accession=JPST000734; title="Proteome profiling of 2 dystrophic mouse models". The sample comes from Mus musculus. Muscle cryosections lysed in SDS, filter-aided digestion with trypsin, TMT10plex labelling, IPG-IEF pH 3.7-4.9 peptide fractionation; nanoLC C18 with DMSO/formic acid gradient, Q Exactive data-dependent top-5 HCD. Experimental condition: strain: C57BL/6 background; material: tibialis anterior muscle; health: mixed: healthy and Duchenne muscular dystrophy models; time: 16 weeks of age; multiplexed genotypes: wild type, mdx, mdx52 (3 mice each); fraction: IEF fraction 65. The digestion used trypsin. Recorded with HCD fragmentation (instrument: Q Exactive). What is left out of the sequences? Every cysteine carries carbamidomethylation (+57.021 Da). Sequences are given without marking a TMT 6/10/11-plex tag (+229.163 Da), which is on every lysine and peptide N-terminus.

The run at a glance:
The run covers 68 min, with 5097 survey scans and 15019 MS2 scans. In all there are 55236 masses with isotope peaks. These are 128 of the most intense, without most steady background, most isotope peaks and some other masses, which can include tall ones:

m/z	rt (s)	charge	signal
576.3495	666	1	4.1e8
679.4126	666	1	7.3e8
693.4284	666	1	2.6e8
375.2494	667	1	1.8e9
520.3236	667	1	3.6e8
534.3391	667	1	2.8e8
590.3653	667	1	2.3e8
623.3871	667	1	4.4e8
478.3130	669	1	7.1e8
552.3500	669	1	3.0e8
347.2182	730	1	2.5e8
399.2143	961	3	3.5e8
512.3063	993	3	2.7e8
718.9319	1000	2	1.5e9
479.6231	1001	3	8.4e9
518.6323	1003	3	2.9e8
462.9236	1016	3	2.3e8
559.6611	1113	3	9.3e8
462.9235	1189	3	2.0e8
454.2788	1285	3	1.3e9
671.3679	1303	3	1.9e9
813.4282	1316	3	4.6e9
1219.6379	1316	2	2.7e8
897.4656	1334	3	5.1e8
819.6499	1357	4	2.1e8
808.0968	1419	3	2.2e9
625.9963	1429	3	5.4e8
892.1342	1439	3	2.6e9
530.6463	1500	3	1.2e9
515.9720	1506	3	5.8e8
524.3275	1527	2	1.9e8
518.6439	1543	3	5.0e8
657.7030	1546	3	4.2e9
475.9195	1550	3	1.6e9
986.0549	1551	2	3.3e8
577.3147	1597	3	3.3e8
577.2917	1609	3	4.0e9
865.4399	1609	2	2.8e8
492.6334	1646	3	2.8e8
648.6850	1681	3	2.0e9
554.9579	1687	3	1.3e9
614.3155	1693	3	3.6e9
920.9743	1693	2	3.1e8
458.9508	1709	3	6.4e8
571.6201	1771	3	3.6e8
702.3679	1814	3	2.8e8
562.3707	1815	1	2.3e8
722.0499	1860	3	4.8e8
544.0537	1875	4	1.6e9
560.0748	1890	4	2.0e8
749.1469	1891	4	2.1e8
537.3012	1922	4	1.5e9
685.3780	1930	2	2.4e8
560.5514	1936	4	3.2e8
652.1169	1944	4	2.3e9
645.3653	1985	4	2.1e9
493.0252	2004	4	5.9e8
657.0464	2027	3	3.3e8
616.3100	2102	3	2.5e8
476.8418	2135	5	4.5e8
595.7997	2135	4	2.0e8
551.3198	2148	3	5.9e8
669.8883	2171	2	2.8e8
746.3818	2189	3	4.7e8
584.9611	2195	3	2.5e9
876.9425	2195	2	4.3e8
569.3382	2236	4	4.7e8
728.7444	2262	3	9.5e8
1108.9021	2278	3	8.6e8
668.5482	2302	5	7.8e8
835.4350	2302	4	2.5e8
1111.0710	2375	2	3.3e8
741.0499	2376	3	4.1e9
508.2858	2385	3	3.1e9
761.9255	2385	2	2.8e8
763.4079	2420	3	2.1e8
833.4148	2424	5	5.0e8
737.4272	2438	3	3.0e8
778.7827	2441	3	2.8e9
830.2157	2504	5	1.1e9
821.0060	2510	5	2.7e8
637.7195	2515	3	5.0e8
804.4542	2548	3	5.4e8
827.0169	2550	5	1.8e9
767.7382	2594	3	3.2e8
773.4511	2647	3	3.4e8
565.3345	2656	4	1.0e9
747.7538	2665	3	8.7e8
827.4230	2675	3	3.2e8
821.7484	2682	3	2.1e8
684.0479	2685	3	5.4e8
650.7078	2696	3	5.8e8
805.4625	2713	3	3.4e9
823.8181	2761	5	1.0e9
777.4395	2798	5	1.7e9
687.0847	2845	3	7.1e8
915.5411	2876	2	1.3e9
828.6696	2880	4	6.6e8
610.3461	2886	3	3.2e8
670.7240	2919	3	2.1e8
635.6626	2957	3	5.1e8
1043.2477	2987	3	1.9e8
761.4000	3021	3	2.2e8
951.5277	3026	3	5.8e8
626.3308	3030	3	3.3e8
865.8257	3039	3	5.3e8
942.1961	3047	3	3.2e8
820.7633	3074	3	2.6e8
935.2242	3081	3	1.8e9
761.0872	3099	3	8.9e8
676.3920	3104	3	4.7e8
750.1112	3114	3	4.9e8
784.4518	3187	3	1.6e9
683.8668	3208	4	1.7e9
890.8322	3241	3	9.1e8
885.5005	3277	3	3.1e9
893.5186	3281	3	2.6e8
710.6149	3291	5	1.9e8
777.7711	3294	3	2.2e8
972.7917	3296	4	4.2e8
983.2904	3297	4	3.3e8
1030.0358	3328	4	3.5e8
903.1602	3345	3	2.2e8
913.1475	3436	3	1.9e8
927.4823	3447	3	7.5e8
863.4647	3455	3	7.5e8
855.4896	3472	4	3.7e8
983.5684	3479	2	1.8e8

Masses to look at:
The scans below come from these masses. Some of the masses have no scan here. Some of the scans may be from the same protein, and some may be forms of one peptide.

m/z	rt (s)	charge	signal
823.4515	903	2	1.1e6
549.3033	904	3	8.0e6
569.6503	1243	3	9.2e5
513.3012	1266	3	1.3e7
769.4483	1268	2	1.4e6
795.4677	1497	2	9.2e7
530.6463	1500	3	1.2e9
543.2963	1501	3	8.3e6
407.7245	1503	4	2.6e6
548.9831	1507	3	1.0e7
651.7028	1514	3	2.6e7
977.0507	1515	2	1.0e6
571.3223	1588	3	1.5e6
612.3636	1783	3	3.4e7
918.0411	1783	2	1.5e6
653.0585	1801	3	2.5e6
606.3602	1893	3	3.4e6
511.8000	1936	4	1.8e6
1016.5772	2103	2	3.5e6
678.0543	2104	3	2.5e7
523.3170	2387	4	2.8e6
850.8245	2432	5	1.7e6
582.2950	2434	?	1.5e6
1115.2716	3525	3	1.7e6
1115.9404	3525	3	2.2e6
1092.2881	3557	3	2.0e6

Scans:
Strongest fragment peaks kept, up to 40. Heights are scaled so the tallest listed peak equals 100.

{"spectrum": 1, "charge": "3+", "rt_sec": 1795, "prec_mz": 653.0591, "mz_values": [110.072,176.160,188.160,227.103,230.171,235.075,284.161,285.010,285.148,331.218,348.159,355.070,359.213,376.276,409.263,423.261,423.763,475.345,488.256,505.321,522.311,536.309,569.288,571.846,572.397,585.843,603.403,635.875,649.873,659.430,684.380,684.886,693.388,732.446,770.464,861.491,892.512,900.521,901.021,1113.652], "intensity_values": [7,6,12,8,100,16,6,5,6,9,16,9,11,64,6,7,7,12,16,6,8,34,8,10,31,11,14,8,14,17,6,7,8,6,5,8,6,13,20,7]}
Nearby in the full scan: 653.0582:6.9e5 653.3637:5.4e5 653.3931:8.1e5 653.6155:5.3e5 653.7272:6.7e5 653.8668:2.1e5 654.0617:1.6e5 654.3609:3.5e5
Identified fragments: 230.171: intact tag; 376.276: y(1)+; 536.309: b(5)++; 572.397: y(3)+; 659.430: y(4)+; 488.256: b(2)+; 649.873: b(7)++; 475.345: y(2)+; 585.843: b(6)++; 359.213: b(1)+; 331.218: a(1)+; 693.388: b(8)++; 227.103: PE internal; 423.763: b(3)++ 13C; 684.886: b(8)-H2O++ 13C; 423.261: b(3)++; 684.380: b(8)-H2O++; 284.161: SPV internal; 770.464: y(5)-NH3+
Proposed peptides:
1. EEKPEVQSPVK (0.99)

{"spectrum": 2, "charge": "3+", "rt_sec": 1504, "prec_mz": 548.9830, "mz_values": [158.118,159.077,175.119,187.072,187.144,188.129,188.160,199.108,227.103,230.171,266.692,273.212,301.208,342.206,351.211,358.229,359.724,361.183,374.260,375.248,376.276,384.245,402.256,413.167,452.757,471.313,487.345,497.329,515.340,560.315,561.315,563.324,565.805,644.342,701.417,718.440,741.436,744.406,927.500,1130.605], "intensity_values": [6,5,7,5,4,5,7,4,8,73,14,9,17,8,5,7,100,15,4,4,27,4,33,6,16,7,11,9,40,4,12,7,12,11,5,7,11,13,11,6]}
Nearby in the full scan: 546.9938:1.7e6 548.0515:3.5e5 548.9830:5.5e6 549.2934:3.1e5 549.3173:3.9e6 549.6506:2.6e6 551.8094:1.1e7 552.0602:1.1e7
Identified fragments: 230.171: intact tag; 515.340: y(2)-NH3+; 376.276: y(1)+; 301.208: b(1)+; 266.692: y(2)++; 273.212: a(1)+
Proposed peptides:
1. ASKSQDRK and a calcium ion in place of two protons (+37.947 Da), position not fixed by the fragments (0.40)
2. other (0.60)

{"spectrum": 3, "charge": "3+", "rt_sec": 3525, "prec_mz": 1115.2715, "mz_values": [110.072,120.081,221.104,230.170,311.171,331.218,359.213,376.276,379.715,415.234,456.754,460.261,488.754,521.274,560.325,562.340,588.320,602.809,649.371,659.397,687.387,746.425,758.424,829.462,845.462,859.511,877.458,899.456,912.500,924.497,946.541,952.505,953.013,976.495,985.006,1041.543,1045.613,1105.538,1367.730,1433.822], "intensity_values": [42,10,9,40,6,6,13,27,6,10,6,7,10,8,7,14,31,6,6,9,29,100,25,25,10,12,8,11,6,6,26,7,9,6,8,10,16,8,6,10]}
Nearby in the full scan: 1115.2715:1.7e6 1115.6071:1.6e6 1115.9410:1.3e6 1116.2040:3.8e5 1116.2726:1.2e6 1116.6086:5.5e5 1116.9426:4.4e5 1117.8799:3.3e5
Identified fragments: 746.425: y(5)+; 110.072: immonium H; 230.170: intact tag; 588.320: b(3)+; 687.387: b(4)+; 376.276: y(1)+; 946.541: y(7)+; 758.424: b(5)+; 829.462: b(6)+; 1045.613: y(8)+; 562.340: y(3)+; 359.213: b(1)+; 859.511: y(6)+; 899.456: b(15)++; 1041.543: b(8)-CH4SO+; 120.081: immonium F; 1433.822: y(12)+; 659.397: a(4)+; 1105.538: b(8)+; 460.261: b(2)+; 560.325: a(3)+; 912.500: b(7)-CH4SO+; 976.495: b(7)+; 331.218: a(1)+; 649.371: y(4)+; 1367.730: b(12)-CH4SO+
Proposed peptides:
1. ETQVAAM[Oxidation]EVGGITQHIGAFLVSLPSGEK (0.99)

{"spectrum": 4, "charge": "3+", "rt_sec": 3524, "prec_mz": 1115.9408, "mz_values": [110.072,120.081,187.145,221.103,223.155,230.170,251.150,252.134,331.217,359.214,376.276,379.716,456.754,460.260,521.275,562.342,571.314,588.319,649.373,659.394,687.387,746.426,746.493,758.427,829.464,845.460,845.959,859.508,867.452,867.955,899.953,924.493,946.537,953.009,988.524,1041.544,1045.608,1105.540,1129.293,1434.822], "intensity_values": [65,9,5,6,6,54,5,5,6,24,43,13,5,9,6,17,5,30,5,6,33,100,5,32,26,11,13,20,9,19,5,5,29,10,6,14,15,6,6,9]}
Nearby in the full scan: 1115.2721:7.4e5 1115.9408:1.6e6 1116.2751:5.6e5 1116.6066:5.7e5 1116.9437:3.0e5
Identified fragments: 746.426: y(5)+; 110.072: immonium H; 230.170: intact tag; 376.276: y(1)+; 687.387: b(4)+; 758.427: b(5)+; 588.319: b(3)+; 946.537: y(7)+; 829.464: b(6)+; 359.214: b(1)+; 859.508: y(6)+; 562.342: y(3)+; 1045.608: y(8)+; 1041.544: b(8)-CH4SO+; 120.081: immonium F; 460.260: b(2)+; 223.155: HI-CO internal; 1105.540: b(8)+; 659.394: a(4)+; 331.217: a(1)+; 251.150: HI internal; 649.373: y(4)+
Proposed peptides:
1. ETQVAAM[Oxidation]EVGGITQHIGAFLVSLPSGEK at M+2 (0.98)

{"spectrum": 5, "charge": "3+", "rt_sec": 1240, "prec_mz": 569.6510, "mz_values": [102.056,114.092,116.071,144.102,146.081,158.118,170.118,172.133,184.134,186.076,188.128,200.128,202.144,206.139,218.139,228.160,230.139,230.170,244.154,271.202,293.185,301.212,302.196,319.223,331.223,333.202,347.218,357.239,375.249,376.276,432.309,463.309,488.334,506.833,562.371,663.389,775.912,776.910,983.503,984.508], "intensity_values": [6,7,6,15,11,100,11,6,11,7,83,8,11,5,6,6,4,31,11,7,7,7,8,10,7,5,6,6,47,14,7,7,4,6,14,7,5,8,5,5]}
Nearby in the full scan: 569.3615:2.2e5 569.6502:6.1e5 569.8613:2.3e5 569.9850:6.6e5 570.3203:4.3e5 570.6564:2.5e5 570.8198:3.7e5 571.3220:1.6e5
Identified fragments: 230.170: intact tag; 376.276: y(1)+; 663.389: y(4)+; 463.309: y(2)+; 102.056: immonium E
Proposed peptides:
1. SEE[Methyl]RAEVAESK (0.10)
2. SEERAE[Methyl]VAESK (0.10)
3. SE[Methyl]ERAEVAESK (0.10)
4. other (0.70)
These differ only in where the modification sits.

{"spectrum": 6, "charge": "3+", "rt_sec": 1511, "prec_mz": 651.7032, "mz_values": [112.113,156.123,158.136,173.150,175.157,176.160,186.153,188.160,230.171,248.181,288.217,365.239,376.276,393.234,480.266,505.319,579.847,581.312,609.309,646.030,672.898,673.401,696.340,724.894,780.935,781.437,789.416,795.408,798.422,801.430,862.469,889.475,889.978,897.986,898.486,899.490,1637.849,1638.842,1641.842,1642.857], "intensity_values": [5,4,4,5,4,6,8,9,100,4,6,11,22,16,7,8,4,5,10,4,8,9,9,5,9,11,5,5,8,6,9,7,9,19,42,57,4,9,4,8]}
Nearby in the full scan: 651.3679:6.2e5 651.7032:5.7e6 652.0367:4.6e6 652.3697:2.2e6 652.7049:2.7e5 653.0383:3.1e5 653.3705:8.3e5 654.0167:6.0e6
Identified fragments: 230.171: intact tag; 376.276: y(1)+; 393.234: b(1)+; 365.239: a(1)+; 781.437: y(10)++ 13C; 609.309: b(3)+; 780.935: y(10)++; 673.401: y(8)++ 13C; 696.340: b(4)+; 505.319: y(2)+; 672.898: y(8)++; 480.266: b(2)+; 801.430: y(5)+; 581.312: a(3)+; 795.408: b(5)+; 789.416: b(10)++; 724.894: b(9)++; 579.847: y(6)++; 646.030: prec-NH3+++
Proposed peptides:
1. YSESVKD[Dehydrated]AQEK (0.85)
2. other (0.15)

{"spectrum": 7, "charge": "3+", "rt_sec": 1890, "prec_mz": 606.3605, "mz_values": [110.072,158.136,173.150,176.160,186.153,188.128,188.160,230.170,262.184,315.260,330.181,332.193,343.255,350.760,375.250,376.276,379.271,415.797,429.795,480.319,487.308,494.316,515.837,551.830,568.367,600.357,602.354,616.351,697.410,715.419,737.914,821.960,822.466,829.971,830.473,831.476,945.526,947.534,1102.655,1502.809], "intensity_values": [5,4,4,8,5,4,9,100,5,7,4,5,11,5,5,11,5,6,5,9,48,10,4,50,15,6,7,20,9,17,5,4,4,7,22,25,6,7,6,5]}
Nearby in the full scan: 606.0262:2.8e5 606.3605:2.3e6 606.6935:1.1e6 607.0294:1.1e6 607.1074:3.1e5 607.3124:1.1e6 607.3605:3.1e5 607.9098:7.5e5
Identified fragments: 230.170: intact tag; 551.830: b(6)++; 487.308: y(2)+; 616.351: b(7)++; 715.419: y(4)+; 568.367: y(3)-H2O+; 376.276: y(1)+; 343.255: b(1)+; 494.316: b(5)++; 697.410: y(4)-H2O+; 315.260: a(1)+; 600.357: prec-H2O+++; 1102.655: b(6)+; 737.914: y(9)++; 429.795: b(4)++; 350.760: b(2)++; 379.271: b(3)++
Proposed peptides:
1. LKGTEDEVE[Dehydrated]K (0.90)

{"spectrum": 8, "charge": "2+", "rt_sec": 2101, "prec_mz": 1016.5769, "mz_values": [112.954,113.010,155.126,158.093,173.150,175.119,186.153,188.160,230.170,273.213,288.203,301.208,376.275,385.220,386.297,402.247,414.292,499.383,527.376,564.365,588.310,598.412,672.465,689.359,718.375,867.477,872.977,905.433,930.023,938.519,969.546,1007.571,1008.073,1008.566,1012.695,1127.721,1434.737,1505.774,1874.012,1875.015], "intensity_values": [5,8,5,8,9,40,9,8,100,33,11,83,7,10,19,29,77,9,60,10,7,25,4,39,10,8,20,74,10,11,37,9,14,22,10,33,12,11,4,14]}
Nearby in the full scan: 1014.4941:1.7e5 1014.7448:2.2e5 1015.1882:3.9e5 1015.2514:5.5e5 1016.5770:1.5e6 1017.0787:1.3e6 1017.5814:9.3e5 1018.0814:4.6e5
Identified fragments: 230.170: intact tag; 301.208: b(1)+; 414.292: b(2)+; 905.433: y(8)+; 527.376: b(3)+; 175.119: y(1)+; 689.359: y(6)+; 273.213: a(1)+; 1127.721: b(7)+; 402.247: y(3)+; 598.412: b(4)+; 1008.566: prec-NH3++ 13C; 872.977: b(13)++; 386.297: a(2)+; 1008.073: prec-NH3++; 1434.737: y(11)+; 1505.774: y(12)+; 288.203: y(2)+; 1012.695: b(6)+; 385.220: y(3)-NH3+; 564.365: b(7)++; 499.383: a(3)+; 1007.571: prec-H2O++; 158.093: y(1)-NH3+; 588.310: y(5)+
Proposed peptides:
1. ALLAGKDSETGENIR (0.99)

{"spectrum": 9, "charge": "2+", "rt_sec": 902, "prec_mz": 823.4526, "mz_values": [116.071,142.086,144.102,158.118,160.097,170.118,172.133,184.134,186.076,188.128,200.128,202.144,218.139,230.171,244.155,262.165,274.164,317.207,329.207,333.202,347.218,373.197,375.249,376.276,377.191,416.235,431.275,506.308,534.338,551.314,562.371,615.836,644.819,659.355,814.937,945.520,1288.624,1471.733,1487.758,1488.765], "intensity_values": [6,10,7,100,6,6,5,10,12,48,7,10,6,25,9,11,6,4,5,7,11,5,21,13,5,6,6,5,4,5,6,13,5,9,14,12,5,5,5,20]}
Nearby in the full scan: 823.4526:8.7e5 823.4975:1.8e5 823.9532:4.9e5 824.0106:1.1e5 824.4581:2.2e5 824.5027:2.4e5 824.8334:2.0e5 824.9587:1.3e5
Identified fragments: 230.171: intact tag; 814.937: prec-NH3++; 376.276: y(1)+; 615.836: y(8)++; 945.520: y(6)+; 416.235: b(2)+; 551.314: y(7)++
Proposed peptides:
1. GEERPTQNEK (0.90)

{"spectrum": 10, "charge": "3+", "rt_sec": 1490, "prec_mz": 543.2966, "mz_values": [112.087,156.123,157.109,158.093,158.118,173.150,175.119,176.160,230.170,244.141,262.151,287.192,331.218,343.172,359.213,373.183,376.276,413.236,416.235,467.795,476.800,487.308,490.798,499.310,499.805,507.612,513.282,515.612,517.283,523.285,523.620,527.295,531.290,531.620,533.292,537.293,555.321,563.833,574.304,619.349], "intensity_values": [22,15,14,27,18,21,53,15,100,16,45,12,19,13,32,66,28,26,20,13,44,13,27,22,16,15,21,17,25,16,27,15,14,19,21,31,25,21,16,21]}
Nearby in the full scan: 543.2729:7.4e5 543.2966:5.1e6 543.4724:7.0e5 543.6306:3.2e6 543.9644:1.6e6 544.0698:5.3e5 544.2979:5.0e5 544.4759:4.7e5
Identified fragments: 230.170: intact tag; 373.183: y(3)-H2O+; 175.119: y(1)+; 262.151: y(2)+; 359.213: b(1)+; 537.293: prec-H2O+++; 158.093: y(1)-NH3+; 555.321: b(5)++; 112.087: immonium R-NH3; 619.349: b(6)++; 331.218: a(1)+; 244.141: y(2)-H2O+; 157.109: y(1)-H2O+
Proposed peptides:
1. EILKEQESR + a calcium ion in place of two protons (+37.947 Da) (site open) (0.90)

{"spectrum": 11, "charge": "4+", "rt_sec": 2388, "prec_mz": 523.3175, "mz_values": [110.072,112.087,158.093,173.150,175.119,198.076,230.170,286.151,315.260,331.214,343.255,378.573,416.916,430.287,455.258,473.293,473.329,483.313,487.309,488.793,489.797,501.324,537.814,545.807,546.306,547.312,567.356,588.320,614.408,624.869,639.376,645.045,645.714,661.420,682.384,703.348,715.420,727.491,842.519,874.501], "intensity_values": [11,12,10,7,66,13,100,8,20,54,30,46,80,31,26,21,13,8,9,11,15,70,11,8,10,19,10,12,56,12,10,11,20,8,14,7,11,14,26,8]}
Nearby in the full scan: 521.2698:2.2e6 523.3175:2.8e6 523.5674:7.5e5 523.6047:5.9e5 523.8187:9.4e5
Identified fragments: 230.170: intact tag; 416.916: y(6)+++; 501.324: b(3)+; 175.119: y(1)+; 614.408: b(4)+; 331.214: y(3)++; 378.573: y(5)+++; 430.287: b(2)+; 343.255: b(1)+; 842.519: b(6)+; 455.258: y(7)+++; 473.293: DK internal; 315.260: a(1)+; 682.384: y(7)++; 727.491: b(5)+; 473.329: a(3)+; 588.320: DDK internal; 624.869: y(6)++; 112.087: immonium R-NH3; 715.420: b(9)++; 158.093: y(1)-NH3+; 567.356: y(5)++; 639.376: b(11)+++; 487.309: KE internal; 874.501: y(11)++; 483.313: b(3)-H2O+; 661.420: y(3)+; 286.151: y(2)-H2O+; 703.348: DDKD internal
Proposed peptides:
1. ISALLDDKDKER (0.99)

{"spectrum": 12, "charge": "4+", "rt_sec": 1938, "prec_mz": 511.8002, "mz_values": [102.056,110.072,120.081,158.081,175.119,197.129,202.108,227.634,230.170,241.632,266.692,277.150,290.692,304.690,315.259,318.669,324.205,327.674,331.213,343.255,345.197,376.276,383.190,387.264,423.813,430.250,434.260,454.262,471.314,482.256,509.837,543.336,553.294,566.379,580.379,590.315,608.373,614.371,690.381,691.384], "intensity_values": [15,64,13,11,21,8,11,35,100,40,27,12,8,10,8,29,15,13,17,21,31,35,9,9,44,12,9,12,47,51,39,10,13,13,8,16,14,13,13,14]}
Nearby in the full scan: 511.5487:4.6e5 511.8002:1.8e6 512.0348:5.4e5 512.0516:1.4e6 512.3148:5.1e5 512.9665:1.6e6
Identified fragments: 230.170: intact tag; 110.072: immonium H; 482.256: b(2)+; 423.813: y(3)++; 241.632: b(2)++; 509.837: y(5)++; 376.276: y(1)+; 345.197: b(1)+; 318.669: b(4)-H2O++; 102.056: immonium E; 566.379: y(6)++; 327.674: b(4)++; 553.294: b(3)+; 454.262: a(2)+; 277.150: b(3)++; 383.190: b(5)-H2O++
Proposed peptides:
1. DHATEELGDLKK at M+1 (0.99)

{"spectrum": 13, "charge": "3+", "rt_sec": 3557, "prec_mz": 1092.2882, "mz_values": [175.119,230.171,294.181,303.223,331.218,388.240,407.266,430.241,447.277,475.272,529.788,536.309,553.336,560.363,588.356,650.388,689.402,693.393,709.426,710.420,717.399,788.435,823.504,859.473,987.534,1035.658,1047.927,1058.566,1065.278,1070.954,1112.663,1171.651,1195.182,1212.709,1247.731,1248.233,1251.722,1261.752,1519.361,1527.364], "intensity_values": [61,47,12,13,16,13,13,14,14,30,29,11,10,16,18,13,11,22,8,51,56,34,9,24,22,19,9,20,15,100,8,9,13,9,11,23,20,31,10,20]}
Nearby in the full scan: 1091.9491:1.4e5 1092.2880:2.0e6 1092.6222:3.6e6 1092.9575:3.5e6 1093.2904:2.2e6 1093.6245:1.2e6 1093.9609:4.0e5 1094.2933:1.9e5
Identified fragments: 1070.954: prec-CH4SO+++; 175.119: y(1)+; 717.399: b(5)+; 710.420: y(6)+; 230.171: intact tag; 788.435: b(6)+; 1261.752: y(11)+; 475.272: b(3)+; 859.473: b(7)+; 987.534: b(8)+; 693.393: y(6)-NH3+; 1058.566: b(9)+; 1035.658: y(9)+; 588.356: b(4)+; 331.218: b(1)+; 560.363: a(4)+; 447.277: a(3)+; 407.266: VIPP internal; 388.240: b(2)+; 303.223: a(1)+; 294.181: PPV internal; 536.309: PPVLE internal; 689.402: a(5)+; 823.504: y(7)+; 1171.651: b(10)+; 709.426: y(12)++
Proposed peptides:
1. TGSLEAAQALQNLALM[Oxidation]RPELVIPPVLER (0.99)

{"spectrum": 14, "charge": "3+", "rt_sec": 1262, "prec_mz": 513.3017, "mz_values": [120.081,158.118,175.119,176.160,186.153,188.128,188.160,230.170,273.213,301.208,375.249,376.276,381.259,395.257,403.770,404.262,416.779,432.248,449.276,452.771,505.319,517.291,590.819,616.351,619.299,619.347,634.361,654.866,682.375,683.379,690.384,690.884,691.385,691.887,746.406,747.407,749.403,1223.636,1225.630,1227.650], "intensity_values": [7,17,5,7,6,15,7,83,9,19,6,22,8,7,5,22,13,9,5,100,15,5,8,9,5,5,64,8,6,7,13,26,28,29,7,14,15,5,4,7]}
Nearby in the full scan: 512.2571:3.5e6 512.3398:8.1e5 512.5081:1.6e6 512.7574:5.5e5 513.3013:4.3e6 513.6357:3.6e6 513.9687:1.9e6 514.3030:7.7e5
Identified fragments: 452.771: b(4)++; 230.170: intact tag; 634.361: y(3)+; 376.276: y(1)+; 301.208: b(1)+; 505.319: y(2)+; 616.351: y(3)-H2O+; 432.248: b(2)+; 273.213: a(1)+; 395.257: b(3)++; 619.347: y(6)++; 517.291: b(5)++
Proposed peptides:
1. AMKDEEK (0.99)

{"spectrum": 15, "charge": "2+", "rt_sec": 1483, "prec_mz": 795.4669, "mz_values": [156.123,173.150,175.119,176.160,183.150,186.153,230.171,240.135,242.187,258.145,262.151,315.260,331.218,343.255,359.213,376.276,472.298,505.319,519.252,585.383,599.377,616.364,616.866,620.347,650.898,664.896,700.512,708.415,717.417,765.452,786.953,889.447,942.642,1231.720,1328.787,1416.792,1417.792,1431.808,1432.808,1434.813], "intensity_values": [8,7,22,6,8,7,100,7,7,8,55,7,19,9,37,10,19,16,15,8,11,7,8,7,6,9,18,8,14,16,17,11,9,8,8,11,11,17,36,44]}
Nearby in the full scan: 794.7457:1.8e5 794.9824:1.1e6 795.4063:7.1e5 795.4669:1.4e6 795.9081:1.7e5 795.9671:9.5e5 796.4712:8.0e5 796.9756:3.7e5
Against scan 10, this peptide measures about 37.95 Da lighter. Recurring here: that scan's b(1)+, y(1)+ and y(2)+.
Identified fragments: 230.171: intact tag; 262.151: y(2)+; 359.213: b(1)+; 175.119: y(1)+; 472.298: b(2)+; 331.218: a(1)+; 786.953: prec-NH3++; 519.252: y(4)+; 942.642: b(4)+; 664.896: b(7)++; 708.415: b(8)++; 1231.720: y(8)+; 616.866: y(8)++ 13C; 585.383: b(3)+; 1328.787: b(7)+; 616.364: y(8)++
Proposed peptides:
1. EILKEQESR (0.99)

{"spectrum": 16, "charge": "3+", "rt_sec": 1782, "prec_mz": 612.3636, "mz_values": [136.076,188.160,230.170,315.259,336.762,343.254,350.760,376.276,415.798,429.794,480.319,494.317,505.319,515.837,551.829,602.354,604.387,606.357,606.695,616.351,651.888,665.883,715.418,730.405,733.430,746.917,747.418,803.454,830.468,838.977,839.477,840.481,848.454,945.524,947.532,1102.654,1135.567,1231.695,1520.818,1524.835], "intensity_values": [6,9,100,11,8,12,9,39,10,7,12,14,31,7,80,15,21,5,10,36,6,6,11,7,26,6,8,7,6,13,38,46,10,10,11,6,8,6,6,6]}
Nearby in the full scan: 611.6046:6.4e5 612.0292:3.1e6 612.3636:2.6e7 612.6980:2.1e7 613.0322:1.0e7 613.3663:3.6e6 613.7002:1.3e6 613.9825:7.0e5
Compared with scan 7, this peptide measures about 18.01 Da heavier. Recurring here: scan 7's b(1)+, b(2)++, b(4)++, b(5)++, b(6)+, b(6)++, b(7)++ and y(1)+. Moved by the same mass, divided by the ion's charge: scan 7's y(2)+ to 505.319, y(4)+ to 733.430, y(9)++ to 746.917.
Identified fragments: 230.170: intact tag; 551.829: b(6)++; 376.276: y(1)+; 616.351: b(7)++; 505.319: y(2)+; 733.430: y(4)+; 604.387: y(3)+; 494.317: b(5)++; 343.254: b(1)+; 315.259: a(1)+; 715.418: y(4)-H2O+; 848.454: y(5)+; 606.695: prec-H2O+++ 13C; 350.760: b(2)++; 747.418: y(9)++ 13C; 1135.567: y(8)+; 730.405: b(9)++; 429.794: b(4)++; 746.917: y(9)++; 1102.654: b(6)+; 665.883: b(8)++; 1231.695: b(7)+; 606.357: prec-H2O+++
Proposed peptides:
1. LKGTEDEVEK (0.99)

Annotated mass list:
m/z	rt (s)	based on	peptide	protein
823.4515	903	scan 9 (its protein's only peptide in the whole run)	GEERPTQNEK	Hnrnpm (rests on one peptide)
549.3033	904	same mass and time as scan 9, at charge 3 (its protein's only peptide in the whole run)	GEERPTQNEK	Hnrnpm (rests on one peptide)
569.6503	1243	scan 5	SEE[Methyl]RAEVAESK (only a guess)	Tpm2, if the peptide is right
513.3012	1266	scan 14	AMKDEEK	Tpm2 (or a close relative)
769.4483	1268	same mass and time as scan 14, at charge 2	AMKDEEK	Tpm2 (or a close relative)
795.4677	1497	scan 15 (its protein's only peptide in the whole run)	EILKEQESR	Park7 (rests on one peptide)
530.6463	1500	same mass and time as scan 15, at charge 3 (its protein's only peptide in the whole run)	EILKEQESR	Park7 (rests on one peptide)
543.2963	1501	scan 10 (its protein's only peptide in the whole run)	EILKEQESR plus a calcium ion in place of two protons (+37.947 Da), site not determined	Park7 (rests on one peptide)
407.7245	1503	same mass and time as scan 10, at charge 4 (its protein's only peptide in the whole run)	EILKEQESR and a calcium ion in place of two protons (+37.947 Da), position not fixed by the fragments	Park7 (rests on one peptide)
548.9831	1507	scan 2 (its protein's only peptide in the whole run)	ASKSQDRK + a calcium ion in place of two protons (+37.947 Da) (site open) (only a guess)	Safb, if the peptide is right (rests on one peptide)
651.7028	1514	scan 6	YSESVKD[Dehydrated]AQEK	Tpm2
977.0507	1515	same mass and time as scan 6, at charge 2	YSESVKD[Dehydrated]AQEK	Tpm2
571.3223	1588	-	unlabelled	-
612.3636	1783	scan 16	LKGTEDEVEK	Tpm2
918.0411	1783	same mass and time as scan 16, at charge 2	LKGTEDEVEK	Tpm2
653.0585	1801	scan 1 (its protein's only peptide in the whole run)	EEKPEVQSPVK	Ube2o (rests on one peptide)
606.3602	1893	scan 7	LKGTEDEVE[Dehydrated]K	Tpm2
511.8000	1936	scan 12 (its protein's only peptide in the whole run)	DHATEELGDLKK at M+1	Golgb1 (rests on one peptide)
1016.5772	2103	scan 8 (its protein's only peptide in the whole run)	ALLAGKDSETGENIR	Hspa9 (rests on one peptide)
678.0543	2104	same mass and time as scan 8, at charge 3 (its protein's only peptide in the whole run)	ALLAGKDSETGENIR	Hspa9 (rests on one peptide)
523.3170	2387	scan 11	ISALLDDKDKER	Ppp1r12b
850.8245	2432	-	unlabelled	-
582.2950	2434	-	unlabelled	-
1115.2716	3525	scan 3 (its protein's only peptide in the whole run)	ETQVAAM[Oxidation]EVGGITQHIGAFLVSLPSGEK	Mtif2 (rests on one peptide)
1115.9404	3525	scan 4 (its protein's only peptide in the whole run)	ETQVAAM[Oxidation]EVGGITQHIGAFLVSLPSGEK at M+2	Mtif2 (rests on one peptide)
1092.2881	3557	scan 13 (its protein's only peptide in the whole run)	TGSLEAAQALQNLALM[Oxidation]RPELVIPPVLER	Psme4 (rests on one peptide)

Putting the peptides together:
- Scans 6, 7, 14 and 16: 3 peptides of Tropomyosin beta chain (Tpm2, P58774). These scans cover residues 50-70 and 134-140 of its 284 residues. 1 of the peptides could also come from a close relative. Scan 5 may belong here too.